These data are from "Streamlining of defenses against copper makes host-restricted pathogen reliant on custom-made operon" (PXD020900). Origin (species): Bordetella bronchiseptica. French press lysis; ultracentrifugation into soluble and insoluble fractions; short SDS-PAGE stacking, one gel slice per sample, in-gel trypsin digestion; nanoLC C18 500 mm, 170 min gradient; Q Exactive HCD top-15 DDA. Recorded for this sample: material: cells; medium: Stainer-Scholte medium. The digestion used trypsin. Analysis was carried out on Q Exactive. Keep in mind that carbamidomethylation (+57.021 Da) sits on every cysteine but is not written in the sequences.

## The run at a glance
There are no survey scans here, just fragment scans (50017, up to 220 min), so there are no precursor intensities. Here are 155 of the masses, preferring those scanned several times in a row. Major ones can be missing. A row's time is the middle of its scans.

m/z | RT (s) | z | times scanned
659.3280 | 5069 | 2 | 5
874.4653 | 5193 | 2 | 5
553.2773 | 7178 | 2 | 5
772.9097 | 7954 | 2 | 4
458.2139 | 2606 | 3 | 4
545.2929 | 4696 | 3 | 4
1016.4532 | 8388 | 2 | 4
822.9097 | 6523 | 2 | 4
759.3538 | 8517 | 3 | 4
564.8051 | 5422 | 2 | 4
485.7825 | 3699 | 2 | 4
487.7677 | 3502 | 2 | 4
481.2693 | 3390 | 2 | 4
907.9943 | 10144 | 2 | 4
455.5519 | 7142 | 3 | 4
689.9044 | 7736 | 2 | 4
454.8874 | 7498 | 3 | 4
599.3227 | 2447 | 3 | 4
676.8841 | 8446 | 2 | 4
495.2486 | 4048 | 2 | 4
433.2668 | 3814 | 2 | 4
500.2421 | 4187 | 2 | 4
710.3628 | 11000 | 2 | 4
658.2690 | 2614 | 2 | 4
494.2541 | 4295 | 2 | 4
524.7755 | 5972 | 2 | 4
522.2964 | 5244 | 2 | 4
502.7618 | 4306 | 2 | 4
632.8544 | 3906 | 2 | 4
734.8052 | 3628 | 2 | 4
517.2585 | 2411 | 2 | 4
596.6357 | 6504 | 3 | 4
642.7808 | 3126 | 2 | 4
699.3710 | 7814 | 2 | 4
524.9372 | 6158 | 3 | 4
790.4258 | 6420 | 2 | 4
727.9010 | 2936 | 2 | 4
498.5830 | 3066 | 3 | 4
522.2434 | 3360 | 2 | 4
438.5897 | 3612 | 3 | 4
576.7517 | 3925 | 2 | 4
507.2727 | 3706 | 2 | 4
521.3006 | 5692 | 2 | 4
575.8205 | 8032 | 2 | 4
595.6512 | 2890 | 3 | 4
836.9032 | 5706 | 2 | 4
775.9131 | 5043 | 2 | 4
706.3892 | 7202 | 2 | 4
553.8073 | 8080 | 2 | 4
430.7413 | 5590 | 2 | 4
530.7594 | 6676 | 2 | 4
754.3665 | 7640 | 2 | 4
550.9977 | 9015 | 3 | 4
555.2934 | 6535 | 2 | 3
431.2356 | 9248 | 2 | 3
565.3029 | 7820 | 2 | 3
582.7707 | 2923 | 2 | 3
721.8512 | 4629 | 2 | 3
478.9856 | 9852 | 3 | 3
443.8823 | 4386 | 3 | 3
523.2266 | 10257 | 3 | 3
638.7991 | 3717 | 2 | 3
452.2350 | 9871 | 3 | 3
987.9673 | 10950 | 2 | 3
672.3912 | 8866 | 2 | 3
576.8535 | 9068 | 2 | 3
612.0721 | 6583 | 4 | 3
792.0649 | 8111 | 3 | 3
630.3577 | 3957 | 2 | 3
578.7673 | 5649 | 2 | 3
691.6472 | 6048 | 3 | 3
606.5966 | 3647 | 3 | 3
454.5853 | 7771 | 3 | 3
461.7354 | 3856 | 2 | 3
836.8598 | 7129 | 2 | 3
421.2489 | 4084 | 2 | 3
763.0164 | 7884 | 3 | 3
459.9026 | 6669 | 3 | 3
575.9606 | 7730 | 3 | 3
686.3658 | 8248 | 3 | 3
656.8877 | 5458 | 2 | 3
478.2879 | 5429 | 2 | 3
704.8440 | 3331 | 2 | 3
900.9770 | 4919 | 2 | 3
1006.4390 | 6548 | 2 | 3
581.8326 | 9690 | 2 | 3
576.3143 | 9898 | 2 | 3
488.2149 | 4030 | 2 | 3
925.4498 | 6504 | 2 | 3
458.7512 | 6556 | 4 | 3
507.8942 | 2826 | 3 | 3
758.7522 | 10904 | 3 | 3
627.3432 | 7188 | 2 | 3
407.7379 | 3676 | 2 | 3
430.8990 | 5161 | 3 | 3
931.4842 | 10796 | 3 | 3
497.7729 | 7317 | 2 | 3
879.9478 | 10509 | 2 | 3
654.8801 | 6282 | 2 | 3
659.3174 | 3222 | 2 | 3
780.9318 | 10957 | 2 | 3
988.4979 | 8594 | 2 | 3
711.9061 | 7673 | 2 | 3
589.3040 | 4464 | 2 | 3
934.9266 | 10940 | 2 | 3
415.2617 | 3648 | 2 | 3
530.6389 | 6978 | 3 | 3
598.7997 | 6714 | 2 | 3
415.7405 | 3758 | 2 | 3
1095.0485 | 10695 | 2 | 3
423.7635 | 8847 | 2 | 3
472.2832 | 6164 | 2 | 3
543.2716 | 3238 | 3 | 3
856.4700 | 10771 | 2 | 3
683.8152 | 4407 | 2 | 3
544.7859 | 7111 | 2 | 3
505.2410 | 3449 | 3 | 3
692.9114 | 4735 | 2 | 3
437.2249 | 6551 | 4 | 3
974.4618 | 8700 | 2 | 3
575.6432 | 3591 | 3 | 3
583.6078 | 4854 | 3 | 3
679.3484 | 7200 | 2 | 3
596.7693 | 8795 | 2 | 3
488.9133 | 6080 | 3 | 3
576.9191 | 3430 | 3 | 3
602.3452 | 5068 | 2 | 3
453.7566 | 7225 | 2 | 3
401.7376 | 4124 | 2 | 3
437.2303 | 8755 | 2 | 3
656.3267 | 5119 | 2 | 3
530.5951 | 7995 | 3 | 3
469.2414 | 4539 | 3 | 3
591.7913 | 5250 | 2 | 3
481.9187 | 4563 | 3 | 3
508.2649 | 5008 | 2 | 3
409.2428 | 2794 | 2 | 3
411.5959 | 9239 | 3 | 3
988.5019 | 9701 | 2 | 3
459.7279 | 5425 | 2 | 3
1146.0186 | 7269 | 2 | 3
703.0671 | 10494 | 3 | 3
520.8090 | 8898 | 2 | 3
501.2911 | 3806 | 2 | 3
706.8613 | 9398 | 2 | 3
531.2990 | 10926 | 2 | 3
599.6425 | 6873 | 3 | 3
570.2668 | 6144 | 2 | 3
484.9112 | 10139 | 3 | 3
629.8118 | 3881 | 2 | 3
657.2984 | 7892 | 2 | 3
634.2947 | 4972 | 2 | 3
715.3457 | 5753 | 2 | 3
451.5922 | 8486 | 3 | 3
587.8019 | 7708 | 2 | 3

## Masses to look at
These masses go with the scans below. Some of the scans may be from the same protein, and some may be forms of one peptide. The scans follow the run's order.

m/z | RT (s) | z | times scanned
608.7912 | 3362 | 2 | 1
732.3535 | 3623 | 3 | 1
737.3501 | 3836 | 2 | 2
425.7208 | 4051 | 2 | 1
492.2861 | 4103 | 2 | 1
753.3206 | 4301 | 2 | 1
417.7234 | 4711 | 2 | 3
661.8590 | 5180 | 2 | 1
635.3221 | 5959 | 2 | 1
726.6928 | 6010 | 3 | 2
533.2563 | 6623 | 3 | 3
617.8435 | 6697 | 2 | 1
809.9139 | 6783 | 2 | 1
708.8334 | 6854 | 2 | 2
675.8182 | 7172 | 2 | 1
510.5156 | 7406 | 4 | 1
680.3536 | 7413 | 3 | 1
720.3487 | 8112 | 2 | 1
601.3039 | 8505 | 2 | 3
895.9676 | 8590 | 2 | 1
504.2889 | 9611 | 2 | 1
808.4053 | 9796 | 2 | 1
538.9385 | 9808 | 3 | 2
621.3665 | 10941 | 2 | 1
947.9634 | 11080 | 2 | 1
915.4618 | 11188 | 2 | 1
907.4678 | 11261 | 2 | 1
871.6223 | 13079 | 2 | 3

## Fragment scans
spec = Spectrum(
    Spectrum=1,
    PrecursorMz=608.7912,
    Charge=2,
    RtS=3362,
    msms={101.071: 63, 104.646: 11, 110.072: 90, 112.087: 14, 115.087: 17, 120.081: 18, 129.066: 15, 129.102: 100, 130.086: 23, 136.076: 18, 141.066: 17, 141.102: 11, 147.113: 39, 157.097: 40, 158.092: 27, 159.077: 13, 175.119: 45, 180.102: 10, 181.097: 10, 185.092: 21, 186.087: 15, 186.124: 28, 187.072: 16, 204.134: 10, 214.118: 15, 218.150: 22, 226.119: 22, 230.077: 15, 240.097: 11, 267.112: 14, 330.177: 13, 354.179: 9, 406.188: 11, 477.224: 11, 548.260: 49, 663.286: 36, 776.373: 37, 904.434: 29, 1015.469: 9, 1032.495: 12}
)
Candidates, best first:
* SPQQLDAACAR: 0.99
From: Isocitrate lyase-family enzyme (BB4087, A0A0H3LRR1)
Interpreted peaks: imm(Q) at 101.071, imm(R-NH3) at 112.087, a2 at 157.097, y1-NH3 at 158.092, y1 at 175.119, b2 at 185.092, int. PQQ at 354.179, y3 at 406.188, y4 at 477.224, y5 at 548.260, y6 at 663.286, y7 at 776.373, y8 at 904.434, y9-NH3 at 1015.469, y9 at 1032.495

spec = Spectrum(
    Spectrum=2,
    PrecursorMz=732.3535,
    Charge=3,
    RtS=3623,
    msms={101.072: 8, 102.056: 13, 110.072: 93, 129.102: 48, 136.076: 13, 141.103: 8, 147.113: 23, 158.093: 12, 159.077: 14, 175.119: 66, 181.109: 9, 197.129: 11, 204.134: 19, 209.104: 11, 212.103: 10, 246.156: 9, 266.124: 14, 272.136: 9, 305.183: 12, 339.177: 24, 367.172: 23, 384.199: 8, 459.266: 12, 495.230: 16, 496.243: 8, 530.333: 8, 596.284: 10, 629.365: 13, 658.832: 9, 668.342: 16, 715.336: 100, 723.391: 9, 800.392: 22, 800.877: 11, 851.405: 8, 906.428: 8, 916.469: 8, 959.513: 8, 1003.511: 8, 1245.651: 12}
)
Candidates, best first:
* ASAHQTPADANGGESRDEILR: 0.90
From: Transcriptional regulator, TetR family (L490_0504, A0ABR4R6W1)
Interpreted peaks: imm(Q) at 101.072, imm(E) at 102.056, imm(H) at 110.072, y1-NH3 at 158.093, b2 at 159.077, y1 at 175.119, b3-H2O at 212.103, a4 at 339.177, b4 at 367.172, b5 at 495.230, y4 at 530.333, b6 at 596.284, y12++ at 658.832, y15++ at 800.392, y17-NH3++ at 906.428

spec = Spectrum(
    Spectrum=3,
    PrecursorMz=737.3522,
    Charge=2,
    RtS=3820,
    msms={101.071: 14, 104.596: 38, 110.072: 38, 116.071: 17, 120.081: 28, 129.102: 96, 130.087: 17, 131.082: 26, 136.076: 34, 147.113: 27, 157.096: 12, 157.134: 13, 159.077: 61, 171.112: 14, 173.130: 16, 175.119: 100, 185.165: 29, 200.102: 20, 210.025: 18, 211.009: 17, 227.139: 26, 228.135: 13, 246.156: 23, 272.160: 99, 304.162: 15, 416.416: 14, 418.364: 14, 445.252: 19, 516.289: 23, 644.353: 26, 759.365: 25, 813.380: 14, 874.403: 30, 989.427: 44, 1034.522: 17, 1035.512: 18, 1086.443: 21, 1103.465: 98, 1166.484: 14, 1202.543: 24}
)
Candidates, best first:
* SALVNDDDQAQAAR: 0.99
From: Calcineurin-like phosphoesterase family protein (L490_0104, A0ABR4RKB8)
Interpreted peaks: imm(Q) at 101.071, a2 at 131.082, b2 at 159.077, y1 at 175.119, int. QA at 200.102, y2 at 246.156, b3 at 272.160, y4 at 445.252, y5 at 516.289, y6 at 644.353, y8 at 874.403, y9 at 989.427, y10-NH3 at 1086.443, y10 at 1103.465, y11 at 1202.543

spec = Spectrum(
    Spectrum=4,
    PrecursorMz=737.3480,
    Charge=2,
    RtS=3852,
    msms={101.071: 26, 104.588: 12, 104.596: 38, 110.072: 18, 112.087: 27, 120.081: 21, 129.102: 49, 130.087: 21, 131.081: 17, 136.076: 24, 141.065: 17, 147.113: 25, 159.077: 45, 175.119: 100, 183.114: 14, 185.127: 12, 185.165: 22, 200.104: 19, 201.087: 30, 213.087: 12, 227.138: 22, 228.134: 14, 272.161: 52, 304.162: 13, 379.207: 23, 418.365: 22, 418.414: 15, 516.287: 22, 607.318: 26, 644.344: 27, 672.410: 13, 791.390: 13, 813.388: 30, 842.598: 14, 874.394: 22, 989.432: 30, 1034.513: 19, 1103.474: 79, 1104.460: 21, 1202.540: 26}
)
The same precursor as scan 3. The peaks in common include scan 3's b3, y1, y5, y6, y8, y9, y10 and y11.
Candidates, best first:
* SALVNDDDQAQAAR: 0.99
From: Calcineurin-like phosphoesterase family protein (L490_0104, A0ABR4RKB8)
Interpreted peaks: imm(Q) at 101.071, imm(R-NH3) at 112.087, a2 at 131.081, b2-H2O at 141.065, b2 at 159.077, y1 at 175.119, int. AL at 185.127, int. QA at 200.104, b3 at 272.161, y5 at 516.287, y6 at 644.344, y8 at 874.394, y9 at 989.432, y10 at 1103.474, y11 at 1202.540

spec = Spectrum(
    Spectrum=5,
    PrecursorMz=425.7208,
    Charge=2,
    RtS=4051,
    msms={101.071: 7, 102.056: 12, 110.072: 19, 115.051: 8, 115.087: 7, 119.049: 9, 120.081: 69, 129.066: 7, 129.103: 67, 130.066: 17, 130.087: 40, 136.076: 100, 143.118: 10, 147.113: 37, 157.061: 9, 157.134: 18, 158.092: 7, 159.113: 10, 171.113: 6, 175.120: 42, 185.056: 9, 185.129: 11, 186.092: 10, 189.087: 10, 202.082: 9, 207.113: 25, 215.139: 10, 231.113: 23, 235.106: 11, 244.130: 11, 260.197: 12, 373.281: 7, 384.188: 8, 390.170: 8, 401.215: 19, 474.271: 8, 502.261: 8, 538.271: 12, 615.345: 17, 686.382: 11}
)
Candidates, best first:
* SNM(ox)ELLK: 0.99
From: 5-methyltetrahydropteroyltriglutamate--homocysteine methyltransferase (metE, Q7WKM7)
Interpreted peaks: imm(E) at 102.056, y1-H2O at 129.103, y1-NH3 at 130.087, y1 at 147.113, b2-NH3 at 185.056, b2 at 202.082, y2 at 260.197, y3 at 373.281

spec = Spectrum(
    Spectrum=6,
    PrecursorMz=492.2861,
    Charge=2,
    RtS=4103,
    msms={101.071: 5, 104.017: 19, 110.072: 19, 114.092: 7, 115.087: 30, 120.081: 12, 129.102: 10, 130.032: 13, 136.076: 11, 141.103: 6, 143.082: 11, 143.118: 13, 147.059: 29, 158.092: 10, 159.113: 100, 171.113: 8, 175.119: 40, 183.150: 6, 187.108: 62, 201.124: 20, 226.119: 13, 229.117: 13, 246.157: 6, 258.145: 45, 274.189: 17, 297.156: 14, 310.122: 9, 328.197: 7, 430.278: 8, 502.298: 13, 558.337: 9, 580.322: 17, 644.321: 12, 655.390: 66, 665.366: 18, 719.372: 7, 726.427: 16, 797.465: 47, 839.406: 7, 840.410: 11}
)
Candidates, best first:
* SVAAPQAIAR: 0.99
From: Acetolactate synthase catalytic subunit (L490_0082, A0ABR4RL53)
Interpreted peaks: imm(Q) at 101.071, int. AA-CO at 115.087, int. AA at 143.082, int. VA-CO at 143.118, y1-NH3 at 158.092, a2 at 159.113, int. VA at 171.113, y1 at 175.119, b2 at 187.108, int. PQ at 226.119, y2 at 246.157, b3 at 258.145, int. APQ at 297.156, y6++ at 328.197, y4 at 430.278, y5 at 558.337, y6 at 655.390, y7 at 726.427, y8 at 797.465

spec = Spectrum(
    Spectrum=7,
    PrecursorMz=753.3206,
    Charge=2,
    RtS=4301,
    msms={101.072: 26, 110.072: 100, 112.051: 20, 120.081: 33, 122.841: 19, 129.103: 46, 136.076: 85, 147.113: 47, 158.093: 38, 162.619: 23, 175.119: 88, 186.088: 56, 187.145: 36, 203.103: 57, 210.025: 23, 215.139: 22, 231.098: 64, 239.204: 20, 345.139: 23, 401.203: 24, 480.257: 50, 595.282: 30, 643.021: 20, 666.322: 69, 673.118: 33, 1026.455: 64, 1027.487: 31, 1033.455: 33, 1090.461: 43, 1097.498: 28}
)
Candidates, best first:
* TENAGGYM(ox)ADAYAR: 0.99
From: Acetolactate synthase catalytic subunit (L490_0082, A0ABR4RL53)
Interpreted peaks: imm(Y) at 136.076, y1-NH3 at 158.093, y1 at 175.119, int. NA at 186.088, a2 at 203.103, b2 at 231.098, b3 at 345.139, y4 at 480.257, y5 at 595.282, y6 at 666.322, y10 at 1090.461, y11-CH4SO at 1097.498

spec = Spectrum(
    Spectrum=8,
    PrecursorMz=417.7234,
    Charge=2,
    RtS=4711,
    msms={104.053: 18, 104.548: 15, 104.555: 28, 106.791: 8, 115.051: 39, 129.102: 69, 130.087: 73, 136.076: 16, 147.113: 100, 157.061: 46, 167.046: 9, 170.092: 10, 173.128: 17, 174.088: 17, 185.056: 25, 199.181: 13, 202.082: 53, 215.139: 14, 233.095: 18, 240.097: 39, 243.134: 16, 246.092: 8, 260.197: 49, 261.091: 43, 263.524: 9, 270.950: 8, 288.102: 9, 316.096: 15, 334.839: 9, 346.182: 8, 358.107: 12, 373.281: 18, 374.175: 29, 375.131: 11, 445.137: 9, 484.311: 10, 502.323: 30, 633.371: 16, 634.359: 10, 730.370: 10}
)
Compared with scan 5, the neutral mass is about 15.99 Da lighter. Recurring here: scan 5's b2, y1, y2 and y3.
Candidates, best first:
* SNMELLK: 0.99
From: 5-methyltetrahydropteroyltriglutamate--homocysteine methyltransferase (metE, Q7WKM7)
Interpreted peaks: imm(M) at 104.053, y1-H2O at 129.102, y1-NH3 at 130.087, y1 at 147.113, a2 at 174.088, b2-NH3 at 185.056, b2 at 202.082, int. EL-CO at 215.139, int. ME-CO at 233.095, int. EL at 243.134, int. NM at 246.092, y2 at 260.197, int. ME at 261.091, b3-NH3 at 316.096, y3 at 373.281, int. MEL at 374.175, int. NME at 375.131, b4-NH3 at 445.137, y4-H2O at 484.311, y4 at 502.323

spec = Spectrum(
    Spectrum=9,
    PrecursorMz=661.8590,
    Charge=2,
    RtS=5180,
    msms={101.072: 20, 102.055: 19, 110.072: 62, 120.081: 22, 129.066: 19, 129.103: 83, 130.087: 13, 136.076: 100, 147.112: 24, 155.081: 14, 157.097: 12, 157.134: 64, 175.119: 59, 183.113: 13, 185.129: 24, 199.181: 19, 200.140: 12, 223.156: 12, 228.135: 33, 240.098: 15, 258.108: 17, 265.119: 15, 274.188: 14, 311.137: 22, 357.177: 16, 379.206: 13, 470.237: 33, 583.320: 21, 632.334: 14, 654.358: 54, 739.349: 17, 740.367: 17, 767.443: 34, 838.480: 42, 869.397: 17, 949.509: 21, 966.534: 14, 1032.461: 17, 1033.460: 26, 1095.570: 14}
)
Candidates, best first:
* AGVEQAIALGHEK: 0.99
From: Acetolactate synthase catalytic subunit (L490_0082, A0ABR4RL53)
Interpreted peaks: a2 at 101.072, imm(E) at 102.055, imm(H) at 110.072, b2 at 129.066, y1-H2O at 129.103, y1-NH3 at 130.087, y1 at 147.112, int. GV at 157.097, int. AI-CO at 157.134, int. AI at 185.129, a3 at 200.140, b3 at 228.135, int. EQ-H2O at 240.098, int. EQ at 258.108, b4 at 357.177, int. ALGH at 379.206, y4 at 470.237, y5 at 583.320, y6 at 654.358, y7 at 767.443, y8 at 838.480, y9-NH3 at 949.509, y9 at 966.534, y10 at 1095.570

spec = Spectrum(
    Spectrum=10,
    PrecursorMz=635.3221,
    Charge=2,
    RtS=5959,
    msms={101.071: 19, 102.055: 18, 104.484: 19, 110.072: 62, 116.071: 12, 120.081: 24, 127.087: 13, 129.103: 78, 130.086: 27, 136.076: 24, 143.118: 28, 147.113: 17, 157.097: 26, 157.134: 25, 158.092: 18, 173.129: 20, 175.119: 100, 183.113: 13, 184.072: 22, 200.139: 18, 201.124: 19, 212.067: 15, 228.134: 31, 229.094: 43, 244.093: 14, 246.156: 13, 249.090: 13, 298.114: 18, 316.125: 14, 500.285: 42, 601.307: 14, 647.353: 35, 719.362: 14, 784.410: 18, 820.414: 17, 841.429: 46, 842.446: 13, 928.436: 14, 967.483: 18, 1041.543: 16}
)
Candidates, best first:
* NNSLGHFPLDR: 0.99
From: Acetolactate synthase catalytic subunit (L490_0082, A0ABR4RL53)
Interpreted peaks: imm(H) at 110.072, imm(F) at 120.081, y1-NH3 at 158.092, int. SL-CO at 173.129, y1 at 175.119, int. SL-H2O at 183.113, int. SL at 201.124, b2-NH3 at 212.067, b2 at 229.094, b3-H2O at 298.114, b3 at 316.125, y4 at 500.285, y5 at 647.353, y6 at 784.410, y7 at 841.429, y9 at 1041.543

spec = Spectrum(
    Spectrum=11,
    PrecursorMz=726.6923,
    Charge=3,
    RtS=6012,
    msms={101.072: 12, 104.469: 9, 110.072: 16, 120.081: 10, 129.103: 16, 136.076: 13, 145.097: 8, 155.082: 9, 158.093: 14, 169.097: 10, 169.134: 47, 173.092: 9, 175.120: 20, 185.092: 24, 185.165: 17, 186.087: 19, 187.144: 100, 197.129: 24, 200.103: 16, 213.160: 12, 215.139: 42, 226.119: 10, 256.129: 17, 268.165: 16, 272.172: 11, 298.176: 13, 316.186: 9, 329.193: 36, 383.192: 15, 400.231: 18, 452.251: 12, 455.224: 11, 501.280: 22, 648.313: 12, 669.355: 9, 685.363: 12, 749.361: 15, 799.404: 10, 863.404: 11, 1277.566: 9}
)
Candidates, best first: not identified

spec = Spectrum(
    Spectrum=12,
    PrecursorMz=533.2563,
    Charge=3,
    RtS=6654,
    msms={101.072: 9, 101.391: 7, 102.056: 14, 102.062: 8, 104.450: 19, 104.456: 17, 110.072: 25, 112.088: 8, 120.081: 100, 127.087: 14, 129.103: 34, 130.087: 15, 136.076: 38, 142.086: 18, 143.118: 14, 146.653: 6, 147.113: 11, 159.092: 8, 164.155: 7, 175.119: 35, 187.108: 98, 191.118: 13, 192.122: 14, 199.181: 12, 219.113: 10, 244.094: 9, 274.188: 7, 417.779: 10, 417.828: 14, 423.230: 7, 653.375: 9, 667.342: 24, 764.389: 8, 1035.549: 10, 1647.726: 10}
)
Candidates, best first: unassigned

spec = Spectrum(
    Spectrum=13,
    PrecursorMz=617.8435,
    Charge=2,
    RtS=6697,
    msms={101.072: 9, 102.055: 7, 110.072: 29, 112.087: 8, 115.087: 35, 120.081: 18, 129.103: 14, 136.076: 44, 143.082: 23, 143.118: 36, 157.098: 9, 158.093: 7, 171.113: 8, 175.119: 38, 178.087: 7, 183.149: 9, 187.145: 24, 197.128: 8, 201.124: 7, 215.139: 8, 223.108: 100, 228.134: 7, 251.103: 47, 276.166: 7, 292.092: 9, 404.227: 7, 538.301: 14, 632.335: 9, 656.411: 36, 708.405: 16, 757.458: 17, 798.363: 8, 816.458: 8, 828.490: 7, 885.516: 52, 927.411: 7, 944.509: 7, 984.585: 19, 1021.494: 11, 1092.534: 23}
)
Candidates, best first:
* SYVGATPVVVSR: 0.99
From: Rieske [2Fe-2S] domain protein (L490_0006, A0ABR4RAM8)
Interpreted peaks: imm(R-NH3) at 112.087, int. VG-CO at 129.103, imm(Y) at 136.076, int. VG at 157.098, y1-NH3 at 158.093, y1 at 175.119, int. PV at 197.128, a2 at 223.108, int. VGA at 228.134, b2 at 251.103, y6 at 656.411, y7 at 757.458, y8 at 828.490, y9 at 885.516, y10 at 984.585

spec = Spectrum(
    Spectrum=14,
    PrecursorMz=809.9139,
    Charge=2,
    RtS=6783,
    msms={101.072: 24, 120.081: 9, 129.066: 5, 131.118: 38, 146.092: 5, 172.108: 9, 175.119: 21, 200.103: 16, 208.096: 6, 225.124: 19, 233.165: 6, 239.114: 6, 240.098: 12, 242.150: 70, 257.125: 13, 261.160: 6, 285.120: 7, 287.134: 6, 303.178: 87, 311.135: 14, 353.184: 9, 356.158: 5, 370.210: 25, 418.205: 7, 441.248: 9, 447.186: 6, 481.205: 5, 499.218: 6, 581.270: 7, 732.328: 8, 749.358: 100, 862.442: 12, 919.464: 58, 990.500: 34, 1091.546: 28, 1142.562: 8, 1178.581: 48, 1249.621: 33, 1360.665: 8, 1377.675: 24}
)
Candidates, best first:
* LQQASTAGLPAYDGAR: 0.99
From: Phosphotransferase enzyme family protein (L490_3925, A0ABR4RDI0)
Interpreted peaks: imm(Q) at 101.072, int. AG at 129.066, int. QA-CO at 172.108, y1 at 175.119, int. QA at 200.103, b2-NH3 at 225.124, b2 at 242.150, int. QQ at 257.125, int. QAS at 287.134, y3 at 303.178, b3-NH3 at 353.184, b3 at 370.210, y4 at 418.205, b4 at 441.248, int. PAYD at 447.186, y5 at 581.270, y7-NH3 at 732.328, y7 at 749.358, y8 at 862.442, y9 at 919.464, y10 at 990.500, y11 at 1091.546, y12 at 1178.581, y13 at 1249.621, y14 at 1377.675

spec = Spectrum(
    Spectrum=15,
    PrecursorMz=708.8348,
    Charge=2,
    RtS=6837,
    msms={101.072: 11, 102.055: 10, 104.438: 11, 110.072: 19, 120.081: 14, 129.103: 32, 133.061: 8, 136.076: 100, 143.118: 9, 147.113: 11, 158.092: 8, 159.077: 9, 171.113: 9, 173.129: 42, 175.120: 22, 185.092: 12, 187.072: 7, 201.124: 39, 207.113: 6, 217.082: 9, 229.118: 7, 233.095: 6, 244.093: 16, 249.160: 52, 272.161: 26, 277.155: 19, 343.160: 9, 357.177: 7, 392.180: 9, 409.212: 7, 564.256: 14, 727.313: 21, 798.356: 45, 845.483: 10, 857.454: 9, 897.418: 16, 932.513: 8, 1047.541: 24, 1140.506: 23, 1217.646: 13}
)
Candidates, best first:
* YLDQVAYACASR: 0.99
From: Thioesterase family protein (L490_4463, A0ABR4RPV8)
Interpreted peaks: imm(Q) at 101.072, imm(Y) at 136.076, int. VA-CO at 143.118, y1-NH3 at 158.092, int. AS at 159.077, int. VA at 171.113, y1 at 175.120, int. LD at 229.118, int. DQ at 244.093, a2 at 249.160, b2 at 277.155, int. DQV at 343.160, int. LDQ at 357.177, b3 at 392.180, y5 at 564.256, y6 at 727.313, y7 at 798.356, y8 at 897.418, y10 at 1140.506
Further peaks fit a co-eluting peptide: TVAVDSGTTVQALR, 2+, precursor 709.39. Ions: b2 at 201.124, b3 at 272.161, y8 at 845.483, y9 at 932.513, y10 at 1047.541, y12 at 1217.646

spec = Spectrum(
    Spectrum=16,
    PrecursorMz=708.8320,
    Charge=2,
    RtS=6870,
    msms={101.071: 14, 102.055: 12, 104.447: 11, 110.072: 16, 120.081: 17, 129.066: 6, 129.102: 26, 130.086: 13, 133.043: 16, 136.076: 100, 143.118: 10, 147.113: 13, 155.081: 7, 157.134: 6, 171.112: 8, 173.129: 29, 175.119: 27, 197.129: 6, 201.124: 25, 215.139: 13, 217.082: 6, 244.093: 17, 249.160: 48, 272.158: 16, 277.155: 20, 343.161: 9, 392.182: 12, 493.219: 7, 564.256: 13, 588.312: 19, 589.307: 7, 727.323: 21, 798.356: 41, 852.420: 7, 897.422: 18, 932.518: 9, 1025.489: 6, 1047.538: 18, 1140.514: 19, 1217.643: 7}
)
The same precursor as scan 15. Recurring here: scan 15's b2, b3, y1, y5, y6, y7, y8 and y10.
Candidates, best first:
* YLDQVAYACASR: 0.99
From: Thioesterase family protein (L490_4463, A0ABR4RPV8)
Interpreted peaks: imm(Q) at 101.071, imm(C(cam)) at 133.043, imm(Y) at 136.076, int. VA-CO at 143.118, int. VA at 171.112, y1 at 175.119, int. DQ at 244.093, a2 at 249.160, b2 at 277.155, int. DQV at 343.161, b3 at 392.182, y4 at 493.219, y5 at 564.256, y6 at 727.323, y7 at 798.356, y8 at 897.422, y9 at 1025.489, y10 at 1140.514

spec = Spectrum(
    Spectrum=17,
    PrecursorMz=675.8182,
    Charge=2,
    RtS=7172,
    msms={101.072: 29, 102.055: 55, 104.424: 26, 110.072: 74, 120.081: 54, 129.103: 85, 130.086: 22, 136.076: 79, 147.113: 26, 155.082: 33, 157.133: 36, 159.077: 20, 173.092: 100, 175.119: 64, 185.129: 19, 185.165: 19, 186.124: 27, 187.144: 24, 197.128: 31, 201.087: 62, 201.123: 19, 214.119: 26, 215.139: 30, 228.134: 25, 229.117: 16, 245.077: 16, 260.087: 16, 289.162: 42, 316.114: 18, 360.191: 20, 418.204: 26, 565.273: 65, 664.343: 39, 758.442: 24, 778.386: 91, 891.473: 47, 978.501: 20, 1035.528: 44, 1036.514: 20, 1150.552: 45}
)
Candidates, best first:
* AEDGSINVFENR: 0.99
From: Rieske [2Fe-2S] domain protein (L490_0006, A0ABR4RAM8)
Interpreted peaks: imm(E) at 102.055, imm(F) at 120.081, a2 at 173.092, y1 at 175.119, int. NV-CO at 186.124, b2 at 201.087, int. SI at 201.123, int. NV at 214.119, int. IN at 228.134, int. ED at 245.077, int. DGS at 260.087, y2 at 289.162, b3 at 316.114, y3 at 418.204, y4 at 565.273, y5 at 664.343, y6 at 778.386, y7 at 891.473, y8 at 978.501, y9 at 1035.528, y10 at 1150.552

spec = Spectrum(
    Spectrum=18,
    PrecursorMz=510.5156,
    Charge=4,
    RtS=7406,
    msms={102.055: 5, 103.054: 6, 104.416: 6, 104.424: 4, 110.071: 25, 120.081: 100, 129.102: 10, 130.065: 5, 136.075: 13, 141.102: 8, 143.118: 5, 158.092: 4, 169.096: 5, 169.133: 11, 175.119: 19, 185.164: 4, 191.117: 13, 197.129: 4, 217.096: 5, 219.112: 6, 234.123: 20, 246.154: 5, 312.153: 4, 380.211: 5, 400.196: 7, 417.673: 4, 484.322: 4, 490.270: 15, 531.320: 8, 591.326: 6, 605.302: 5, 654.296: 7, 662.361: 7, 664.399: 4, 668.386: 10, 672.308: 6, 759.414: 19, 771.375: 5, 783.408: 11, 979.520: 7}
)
Candidates, best first:
* FGAHTSAVAFAPVDHTAIAR: 0.90
From: Acetolactate synthase catalytic subunit (L490_0082, A0ABR4RL53)
Interpreted peaks: imm(H) at 110.071, imm(F) at 120.081, int. AP-CO at 141.102, y1-NH3 at 158.092, int. AP at 169.096, int. PV-CO at 169.133, y1 at 175.119, int. AF-CO at 191.117, int. PV at 197.129, int. AF at 219.112, y2 at 246.154, int. PVD at 312.153, y9++ at 490.270, y5 at 531.320, b7-H2O at 654.296, y6 at 668.386, b7 at 672.308, b8 at 771.375, y7 at 783.408, y9 at 979.520

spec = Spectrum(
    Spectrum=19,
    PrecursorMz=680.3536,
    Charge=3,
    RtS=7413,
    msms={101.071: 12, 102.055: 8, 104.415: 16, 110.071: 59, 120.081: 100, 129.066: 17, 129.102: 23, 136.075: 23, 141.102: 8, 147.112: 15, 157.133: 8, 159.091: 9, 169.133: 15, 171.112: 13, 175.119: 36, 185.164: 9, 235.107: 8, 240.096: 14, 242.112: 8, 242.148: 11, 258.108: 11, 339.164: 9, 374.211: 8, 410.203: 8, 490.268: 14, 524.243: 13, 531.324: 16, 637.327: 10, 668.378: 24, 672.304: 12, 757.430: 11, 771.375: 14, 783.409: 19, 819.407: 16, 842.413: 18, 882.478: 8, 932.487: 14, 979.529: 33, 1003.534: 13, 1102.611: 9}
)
Same neutral mass as scan 18, at another charge and at about the same time. The peaks in common include scan 18's b7, b8, y1, y5, y6, y7, y9 and y9++.
Candidates, best first:
* FGAHTSAVAFAPVDHTAIAR: 0.90
From: Acetolactate synthase catalytic subunit (L490_0082, A0ABR4RL53)
Interpreted peaks: int. GA-CO at 101.071, imm(H) at 110.071, imm(F) at 120.081, int. GA at 129.066, int. AV at 171.112, y1 at 175.119, int. AVA at 242.148, y9++ at 490.268, y5 at 531.324, y6 at 668.378, b7 at 672.304, b8 at 771.375, y7 at 783.409, b9 at 842.413, y8 at 882.478, y9 at 979.529

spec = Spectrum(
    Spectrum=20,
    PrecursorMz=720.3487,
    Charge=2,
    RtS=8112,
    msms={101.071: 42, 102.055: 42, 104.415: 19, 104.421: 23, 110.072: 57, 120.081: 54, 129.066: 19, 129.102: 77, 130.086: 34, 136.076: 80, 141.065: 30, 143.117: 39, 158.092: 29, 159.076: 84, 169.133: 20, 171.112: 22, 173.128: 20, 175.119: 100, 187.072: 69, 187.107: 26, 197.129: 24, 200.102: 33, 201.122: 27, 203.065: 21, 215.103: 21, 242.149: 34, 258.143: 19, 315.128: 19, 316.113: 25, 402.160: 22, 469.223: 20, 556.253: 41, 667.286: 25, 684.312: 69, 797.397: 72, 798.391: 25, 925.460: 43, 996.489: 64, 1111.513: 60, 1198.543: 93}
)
Candidates, best first:
* AGISDAQLQSMYR: 0.99
From: Phosphotransferase enzyme family protein (L490_3925, A0ABR4RDI0)
Interpreted peaks: a2 at 101.071, b2 at 129.066, imm(Y) at 136.076, int. GI-CO at 143.117, y1-NH3 at 158.092, int. DA-CO at 159.076, int. GI at 171.112, int. IS-CO at 173.128, y1 at 175.119, int. DA at 187.072, int. AQ at 200.102, int. IS at 201.122, int. SD at 203.065, b3 at 242.149, int. GIS at 258.143, int. DAQ at 315.128, int. SDAQ at 402.160, y3 at 469.223, y4 at 556.253, y5-NH3 at 667.286, y5 at 684.312, y6 at 797.397, y7 at 925.460, y8 at 996.489, y9 at 1111.513, y10 at 1198.543

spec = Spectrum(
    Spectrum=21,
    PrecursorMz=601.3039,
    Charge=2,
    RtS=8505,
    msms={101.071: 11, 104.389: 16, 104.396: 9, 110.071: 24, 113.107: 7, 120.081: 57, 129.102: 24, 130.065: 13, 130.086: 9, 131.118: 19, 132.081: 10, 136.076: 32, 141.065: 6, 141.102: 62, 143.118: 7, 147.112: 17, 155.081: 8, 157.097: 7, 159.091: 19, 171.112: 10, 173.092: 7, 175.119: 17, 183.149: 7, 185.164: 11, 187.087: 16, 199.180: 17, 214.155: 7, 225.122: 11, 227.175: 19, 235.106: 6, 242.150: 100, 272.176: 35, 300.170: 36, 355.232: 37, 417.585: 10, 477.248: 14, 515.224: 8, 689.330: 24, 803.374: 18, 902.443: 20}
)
Candidates, best first:
* LWVNPDCGLK: 0.99
From: 5-methyltetrahydropteroyltriglutamate--homocysteine methyltransferase (metE, Q7WKM7)
Interpreted peaks: y1-H2O at 129.102, y1-NH3 at 130.086, y1 at 147.112, imm(W) at 159.091, a2 at 272.176, b2 at 300.170, y4 at 477.248, y6 at 689.330, y7 at 803.374, y8 at 902.443

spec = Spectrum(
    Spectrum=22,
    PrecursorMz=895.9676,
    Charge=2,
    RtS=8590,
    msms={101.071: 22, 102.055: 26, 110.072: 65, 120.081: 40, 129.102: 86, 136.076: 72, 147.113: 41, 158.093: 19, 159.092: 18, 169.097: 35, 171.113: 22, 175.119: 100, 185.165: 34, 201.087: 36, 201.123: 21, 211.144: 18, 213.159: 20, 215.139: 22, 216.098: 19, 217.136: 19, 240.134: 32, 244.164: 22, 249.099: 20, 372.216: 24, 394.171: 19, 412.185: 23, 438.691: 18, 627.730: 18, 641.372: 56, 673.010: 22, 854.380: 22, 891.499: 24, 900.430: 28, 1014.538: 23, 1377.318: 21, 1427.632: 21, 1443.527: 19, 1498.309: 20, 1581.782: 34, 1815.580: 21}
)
Candidates, best first: not identified

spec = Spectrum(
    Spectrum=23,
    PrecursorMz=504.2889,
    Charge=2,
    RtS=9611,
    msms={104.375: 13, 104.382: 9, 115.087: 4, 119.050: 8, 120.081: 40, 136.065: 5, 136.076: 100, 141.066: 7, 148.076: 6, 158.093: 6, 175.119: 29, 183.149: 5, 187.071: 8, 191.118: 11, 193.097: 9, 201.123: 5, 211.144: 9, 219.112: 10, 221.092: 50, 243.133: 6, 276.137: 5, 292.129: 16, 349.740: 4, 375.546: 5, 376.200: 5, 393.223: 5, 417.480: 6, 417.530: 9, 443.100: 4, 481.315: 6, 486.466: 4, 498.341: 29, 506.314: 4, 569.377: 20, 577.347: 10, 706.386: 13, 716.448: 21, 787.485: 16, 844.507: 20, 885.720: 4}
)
Candidates, best first:
* YGAFAPLLR: 0.99
From: Phosphotransferase enzyme family protein (L490_3925, A0ABR4RDI0)
Interpreted peaks: imm(F) at 120.081, imm(Y) at 136.076, y1-NH3 at 158.093, y1 at 175.119, int. PL-CO at 183.149, int. AF-CO at 191.118, a2 at 193.097, int. PL at 211.144, int. AF at 219.112, b2 at 221.092, int. GAF at 276.137, b3 at 292.129, y4-NH3 at 481.315, y4 at 498.341, y5 at 569.377, y6 at 716.448, y7 at 787.485, y8 at 844.507

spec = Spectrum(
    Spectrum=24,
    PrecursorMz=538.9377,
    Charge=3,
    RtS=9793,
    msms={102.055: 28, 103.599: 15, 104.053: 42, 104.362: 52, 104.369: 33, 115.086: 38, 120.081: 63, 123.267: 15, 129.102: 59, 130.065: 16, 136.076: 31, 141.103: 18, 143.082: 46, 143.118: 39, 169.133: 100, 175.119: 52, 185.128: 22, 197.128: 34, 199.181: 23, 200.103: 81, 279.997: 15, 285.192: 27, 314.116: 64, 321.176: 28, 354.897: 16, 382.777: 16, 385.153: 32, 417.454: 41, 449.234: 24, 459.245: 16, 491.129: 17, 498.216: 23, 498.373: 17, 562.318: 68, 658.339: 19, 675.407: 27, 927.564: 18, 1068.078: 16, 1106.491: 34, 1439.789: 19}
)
Candidates, best first:
* AAGLPVDADFAQFHR: 0.90
From: Phosphotransferase enzyme family protein (L490_3925, A0ABR4RDI0)
Interpreted peaks: a2 at 115.086, imm(F) at 120.081, b2 at 143.082, y1 at 175.119, b3 at 200.103, y3 at 459.245, int. PVDAD at 498.216, y5 at 658.339, y9 at 1106.491

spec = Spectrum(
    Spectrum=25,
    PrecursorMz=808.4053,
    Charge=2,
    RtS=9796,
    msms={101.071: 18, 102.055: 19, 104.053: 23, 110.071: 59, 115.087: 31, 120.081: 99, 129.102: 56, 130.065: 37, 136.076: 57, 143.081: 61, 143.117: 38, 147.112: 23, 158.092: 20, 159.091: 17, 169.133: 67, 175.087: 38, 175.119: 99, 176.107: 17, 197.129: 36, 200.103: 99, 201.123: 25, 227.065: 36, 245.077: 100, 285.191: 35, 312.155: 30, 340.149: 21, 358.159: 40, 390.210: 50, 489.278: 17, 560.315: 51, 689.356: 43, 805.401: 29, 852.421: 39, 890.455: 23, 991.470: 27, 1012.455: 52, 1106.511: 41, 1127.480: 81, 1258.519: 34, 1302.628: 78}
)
Candidates, best first:
* AAGLPVDADFAQFHR isolated at M+1: 0.99
From: Phosphotransferase enzyme family protein (L490_3925, A0ABR4RDI0)
Interpreted peaks: imm(Q) at 101.071, imm(H) at 110.071, a2 at 115.087, imm(F) at 120.081, b2 at 143.081, y1-NH3 at 158.092, y1 at 175.119, b3 at 200.103, int. PVD at 312.155, y6 at 805.401, y8 at 991.470, y9 at 1106.511, y11 at 1302.628

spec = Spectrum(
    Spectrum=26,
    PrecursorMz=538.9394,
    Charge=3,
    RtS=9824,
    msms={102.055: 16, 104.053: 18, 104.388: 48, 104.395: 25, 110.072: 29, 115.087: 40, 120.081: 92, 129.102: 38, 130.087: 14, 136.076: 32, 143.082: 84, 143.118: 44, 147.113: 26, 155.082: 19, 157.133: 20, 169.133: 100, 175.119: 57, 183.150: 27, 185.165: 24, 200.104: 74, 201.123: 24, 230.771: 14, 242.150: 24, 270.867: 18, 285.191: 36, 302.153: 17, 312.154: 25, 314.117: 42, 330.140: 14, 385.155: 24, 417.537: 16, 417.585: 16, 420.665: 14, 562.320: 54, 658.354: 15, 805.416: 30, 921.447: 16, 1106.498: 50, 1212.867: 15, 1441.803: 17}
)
Same precursor as scan 24. The peaks in common include that scan's b2, b3, y1, y5 and y9.
Candidates, best first:
* AAGLPVDADFAQFHR: 0.90
From: Phosphotransferase enzyme family protein (L490_3925, A0ABR4RDI0)
Interpreted peaks: imm(H) at 110.072, a2 at 115.087, imm(F) at 120.081, b2 at 143.082, y1 at 175.119, b3 at 200.104, int. AGL at 242.150, int. PVD at 312.154, y5 at 658.354, y6 at 805.416, y9 at 1106.498

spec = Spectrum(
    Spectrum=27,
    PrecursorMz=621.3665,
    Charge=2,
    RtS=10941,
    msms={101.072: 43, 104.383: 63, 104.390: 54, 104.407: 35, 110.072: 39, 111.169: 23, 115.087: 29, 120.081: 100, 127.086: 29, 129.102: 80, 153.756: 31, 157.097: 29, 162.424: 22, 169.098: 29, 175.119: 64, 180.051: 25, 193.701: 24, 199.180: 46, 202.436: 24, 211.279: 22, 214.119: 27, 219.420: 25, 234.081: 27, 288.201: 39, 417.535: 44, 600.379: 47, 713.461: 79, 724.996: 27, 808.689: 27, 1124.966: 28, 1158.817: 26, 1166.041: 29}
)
Candidates, best first:
* VGGDTVLAQIIR: 0.99
From: Copper-exporting ATPase (L490_0935, A0ABR4RJS9)
Interpreted peaks: imm(Q) at 101.072, a2 at 129.102, b2 at 157.097, y1 at 175.119, b3 at 214.119, y2 at 288.201, y5 at 600.379, y6 at 713.461

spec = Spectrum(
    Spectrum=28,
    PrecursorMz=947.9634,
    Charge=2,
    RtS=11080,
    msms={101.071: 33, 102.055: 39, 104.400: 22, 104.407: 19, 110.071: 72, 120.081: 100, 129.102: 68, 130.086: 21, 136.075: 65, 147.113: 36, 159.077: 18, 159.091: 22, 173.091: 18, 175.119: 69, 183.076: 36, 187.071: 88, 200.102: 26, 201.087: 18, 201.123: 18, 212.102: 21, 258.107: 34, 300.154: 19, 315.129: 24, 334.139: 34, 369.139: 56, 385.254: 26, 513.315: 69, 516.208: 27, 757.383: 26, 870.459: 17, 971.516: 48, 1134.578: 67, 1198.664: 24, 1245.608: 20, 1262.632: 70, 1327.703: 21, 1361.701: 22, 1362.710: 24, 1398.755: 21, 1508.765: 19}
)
Candidates, best first:
* EAGEFVQYTIEDQPLR: 0.99
From: Calcineurin-like phosphoesterase family protein (L490_4762, A0ABR4RFK6)
Interpreted peaks: imm(Q) at 101.071, a1 at 102.055, imm(F) at 120.081, imm(Y) at 136.075, int. GE-CO at 159.077, a2 at 173.091, y1 at 175.119, b2-H2O at 183.076, int. GE at 187.071, b2 at 201.087, b3 at 258.107, int. GEF at 334.139, b4-H2O at 369.139, y3 at 385.254, y4 at 513.315, b5-H2O at 516.208, y6 at 757.383, y7 at 870.459, y8 at 971.516, y9 at 1134.578, y10-NH3 at 1245.608, y10 at 1262.632, y11 at 1361.701, y11 M+1 at 1362.710, y12 at 1508.765

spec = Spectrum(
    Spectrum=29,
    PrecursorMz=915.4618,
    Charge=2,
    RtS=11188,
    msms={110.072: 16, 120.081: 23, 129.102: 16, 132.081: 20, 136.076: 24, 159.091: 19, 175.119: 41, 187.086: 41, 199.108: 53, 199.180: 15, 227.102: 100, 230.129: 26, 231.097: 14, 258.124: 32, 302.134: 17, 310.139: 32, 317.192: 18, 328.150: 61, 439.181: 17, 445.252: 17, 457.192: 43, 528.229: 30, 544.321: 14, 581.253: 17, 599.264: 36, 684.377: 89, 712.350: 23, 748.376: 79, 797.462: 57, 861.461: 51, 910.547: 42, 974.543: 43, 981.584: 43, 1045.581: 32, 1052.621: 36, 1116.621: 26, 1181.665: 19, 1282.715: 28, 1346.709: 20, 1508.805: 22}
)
Candidates, best first:
* AWPETEAALIGM(ox)VQAAR: 0.99
From: 5-methyltetrahydropteroyltriglutamate--homocysteine methyltransferase (metE, Q7WKM7)
Interpreted peaks: imm(W) at 159.091, y1 at 175.119, a2 at 230.129, b2 at 258.124, int. TEA at 302.134, int. PET-H2O at 310.139, y3 at 317.192, int. PET at 328.150, y4 at 445.252, int. PETE at 457.192, int. PETEA at 528.229, y5 at 544.321, int. PETEAA at 599.264, y7-CH4SO at 684.377, y7 at 748.376, y8-CH4SO at 797.462, y8 at 861.461, y9-CH4SO at 910.547, y9 at 974.543, y10-CH4SO at 981.584, y10 at 1045.581, y11-CH4SO at 1052.621, y11 at 1116.621, y12-CH4SO at 1181.665, y13-CH4SO at 1282.715, y13 at 1346.709, y15-CH4SO at 1508.805

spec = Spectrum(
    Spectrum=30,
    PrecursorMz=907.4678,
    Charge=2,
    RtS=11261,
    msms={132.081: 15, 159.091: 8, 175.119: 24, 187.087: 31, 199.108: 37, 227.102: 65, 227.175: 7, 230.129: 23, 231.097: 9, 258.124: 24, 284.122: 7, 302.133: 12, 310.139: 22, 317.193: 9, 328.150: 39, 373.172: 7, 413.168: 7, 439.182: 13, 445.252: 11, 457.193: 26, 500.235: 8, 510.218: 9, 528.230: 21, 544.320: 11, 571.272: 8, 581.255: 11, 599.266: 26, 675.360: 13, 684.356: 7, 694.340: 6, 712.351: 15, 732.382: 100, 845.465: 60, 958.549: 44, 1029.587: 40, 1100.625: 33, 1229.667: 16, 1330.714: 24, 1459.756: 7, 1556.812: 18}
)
Against scan 29, the neutral mass is about 15.99 Da lighter. The peaks in common include scan 29's b2, y1, y3, y4 and y5. Moved by the same mass: scan 29's y7 to 732.382, y8 to 845.465, y9 to 958.549, y10 to 1029.587, y11 to 1100.625.
Candidates, best first:
* AWPETEAALIGMVQAAR: 0.99
From: 5-methyltetrahydropteroyltriglutamate--homocysteine methyltransferase (metE, Q7WKM7)
Interpreted peaks: imm(W) at 159.091, y1 at 175.119, int. PE-CO at 199.108, int. PE at 227.102, int. LI at 227.175, a2 at 230.129, int. ET at 231.097, b2 at 258.124, int. TEA-H2O at 284.122, int. TEA at 302.133, int. PET-H2O at 310.139, y3 at 317.193, int. PET at 328.150, int. TEAA at 373.172, y4 at 445.252, int. PETE at 457.193, int. PETEA at 528.230, y5 at 544.320, int. PETEAA at 599.266, y6 at 675.360, y7 at 732.382, y8 at 845.465, y9 at 958.549, y10 at 1029.587, y11 at 1100.625, y12 at 1229.667, y13 at 1330.714, y14 at 1459.756, y15 at 1556.812

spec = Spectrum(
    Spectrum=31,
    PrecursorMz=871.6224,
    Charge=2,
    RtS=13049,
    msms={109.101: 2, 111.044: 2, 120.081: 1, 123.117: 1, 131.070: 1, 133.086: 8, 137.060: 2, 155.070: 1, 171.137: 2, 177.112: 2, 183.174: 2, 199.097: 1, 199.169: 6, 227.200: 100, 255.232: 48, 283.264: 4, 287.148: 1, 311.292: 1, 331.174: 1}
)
Candidates, best first: no confident match

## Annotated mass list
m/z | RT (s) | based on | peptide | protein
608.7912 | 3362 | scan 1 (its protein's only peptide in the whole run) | SPQQLDAACAR | Isocitrate lyase-family enzyme (A0A0H3LRR1) (rests on one peptide)
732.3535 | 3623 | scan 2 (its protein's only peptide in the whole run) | ASAHQTPADANGGESRDEILR | Transcriptional regulator, TetR family (A0ABR4R6W1) (rests on one peptide)
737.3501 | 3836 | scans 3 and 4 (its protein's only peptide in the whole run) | SALVNDDDQAQAAR | Calcineurin-like phosphoesterase family protein (A0ABR4RKB8) (rests on one peptide)
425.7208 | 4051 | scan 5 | SNM(ox)ELLK | metE
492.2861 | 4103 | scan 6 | SVAAPQAIAR | Acetolactate synthase catalytic subunit (A0ABR4RL53)
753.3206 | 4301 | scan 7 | TENAGGYM(ox)ADAYAR | Acetolactate synthase catalytic subunit (A0ABR4RL53)
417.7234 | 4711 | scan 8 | SNMELLK | metE
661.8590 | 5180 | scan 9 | AGVEQAIALGHEK | Acetolactate synthase catalytic subunit (A0ABR4RL53)
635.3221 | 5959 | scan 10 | NNSLGHFPLDR | Acetolactate synthase catalytic subunit (A0ABR4RL53)
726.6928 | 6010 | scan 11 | unknown | -
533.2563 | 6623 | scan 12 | unknown | -
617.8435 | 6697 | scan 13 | SYVGATPVVVSR | Rieske [2Fe-2S] domain protein (A0ABR4RAM8)
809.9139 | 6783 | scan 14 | LQQASTAGLPAYDGAR | Phosphotransferase enzyme family protein (A0ABR4RDI0)
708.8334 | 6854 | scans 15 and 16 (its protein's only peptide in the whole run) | YLDQVAYACASR | Thioesterase family protein (A0ABR4RPV8) (rests on one peptide)
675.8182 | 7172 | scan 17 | AEDGSINVFENR | Rieske [2Fe-2S] domain protein (A0ABR4RAM8)
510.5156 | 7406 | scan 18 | FGAHTSAVAFAPVDHTAIAR | Acetolactate synthase catalytic subunit (A0ABR4RL53)
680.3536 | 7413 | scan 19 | FGAHTSAVAFAPVDHTAIAR | Acetolactate synthase catalytic subunit (A0ABR4RL53)
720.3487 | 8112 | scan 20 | AGISDAQLQSMYR | Phosphotransferase enzyme family protein (A0ABR4RDI0)
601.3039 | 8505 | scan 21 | LWVNPDCGLK | metE
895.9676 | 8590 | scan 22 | unknown | -
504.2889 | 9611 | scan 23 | YGAFAPLLR | Phosphotransferase enzyme family protein (A0ABR4RDI0)
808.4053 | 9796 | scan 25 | AAGLPVDADFAQFHR isolated at M+1 | Phosphotransferase enzyme family protein (A0ABR4RDI0)
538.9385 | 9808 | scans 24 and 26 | AAGLPVDADFAQFHR | Phosphotransferase enzyme family protein (A0ABR4RDI0)
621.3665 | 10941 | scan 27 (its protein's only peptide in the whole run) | VGGDTVLAQIIR | Copper-exporting ATPase (A0ABR4RJS9) (rests on one peptide)
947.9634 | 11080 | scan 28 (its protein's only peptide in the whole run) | EAGEFVQYTIEDQPLR | Calcineurin-like phosphoesterase family protein (A0ABR4RFK6) (rests on one peptide)
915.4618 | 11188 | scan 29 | AWPETEAALIGM(ox)VQAAR | metE
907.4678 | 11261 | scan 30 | AWPETEAALIGMVQAAR | metE
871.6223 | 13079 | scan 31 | unknown | -

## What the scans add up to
- Scans 5, 8, 21, 29 and 30: 3 peptides of 5-methyltetrahydropteroyltriglutamate--homocysteine methyltransferase (metE, Q7WKM7). These scans cover residues 680-686, 731-740 and 743-759 of its 764 residues.
- Scans 6, 7, 9, 10, 18 and 19: 5 peptides of Acetolactate synthase catalytic subunit (L490_0082, A0ABR4RL53). These scans cover residues 60-73, 188-208, 362-374 and 508-527 of its 581 residues.
- Scans 13 and 17: 2 peptides of Rieske [2Fe-2S] domain protein (L490_0006, A0ABR4RAM8). These scans cover residues 74-97 of its 429 residues.
- Scans 14, 20, 23, 24, 25 and 26: 4 peptides of Phosphotransferase enzyme family protein (L490_3925, A0ABR4RDI0). These scans cover residues 110-122, 131-146, 261-275 and 322-330 of its 346 residues.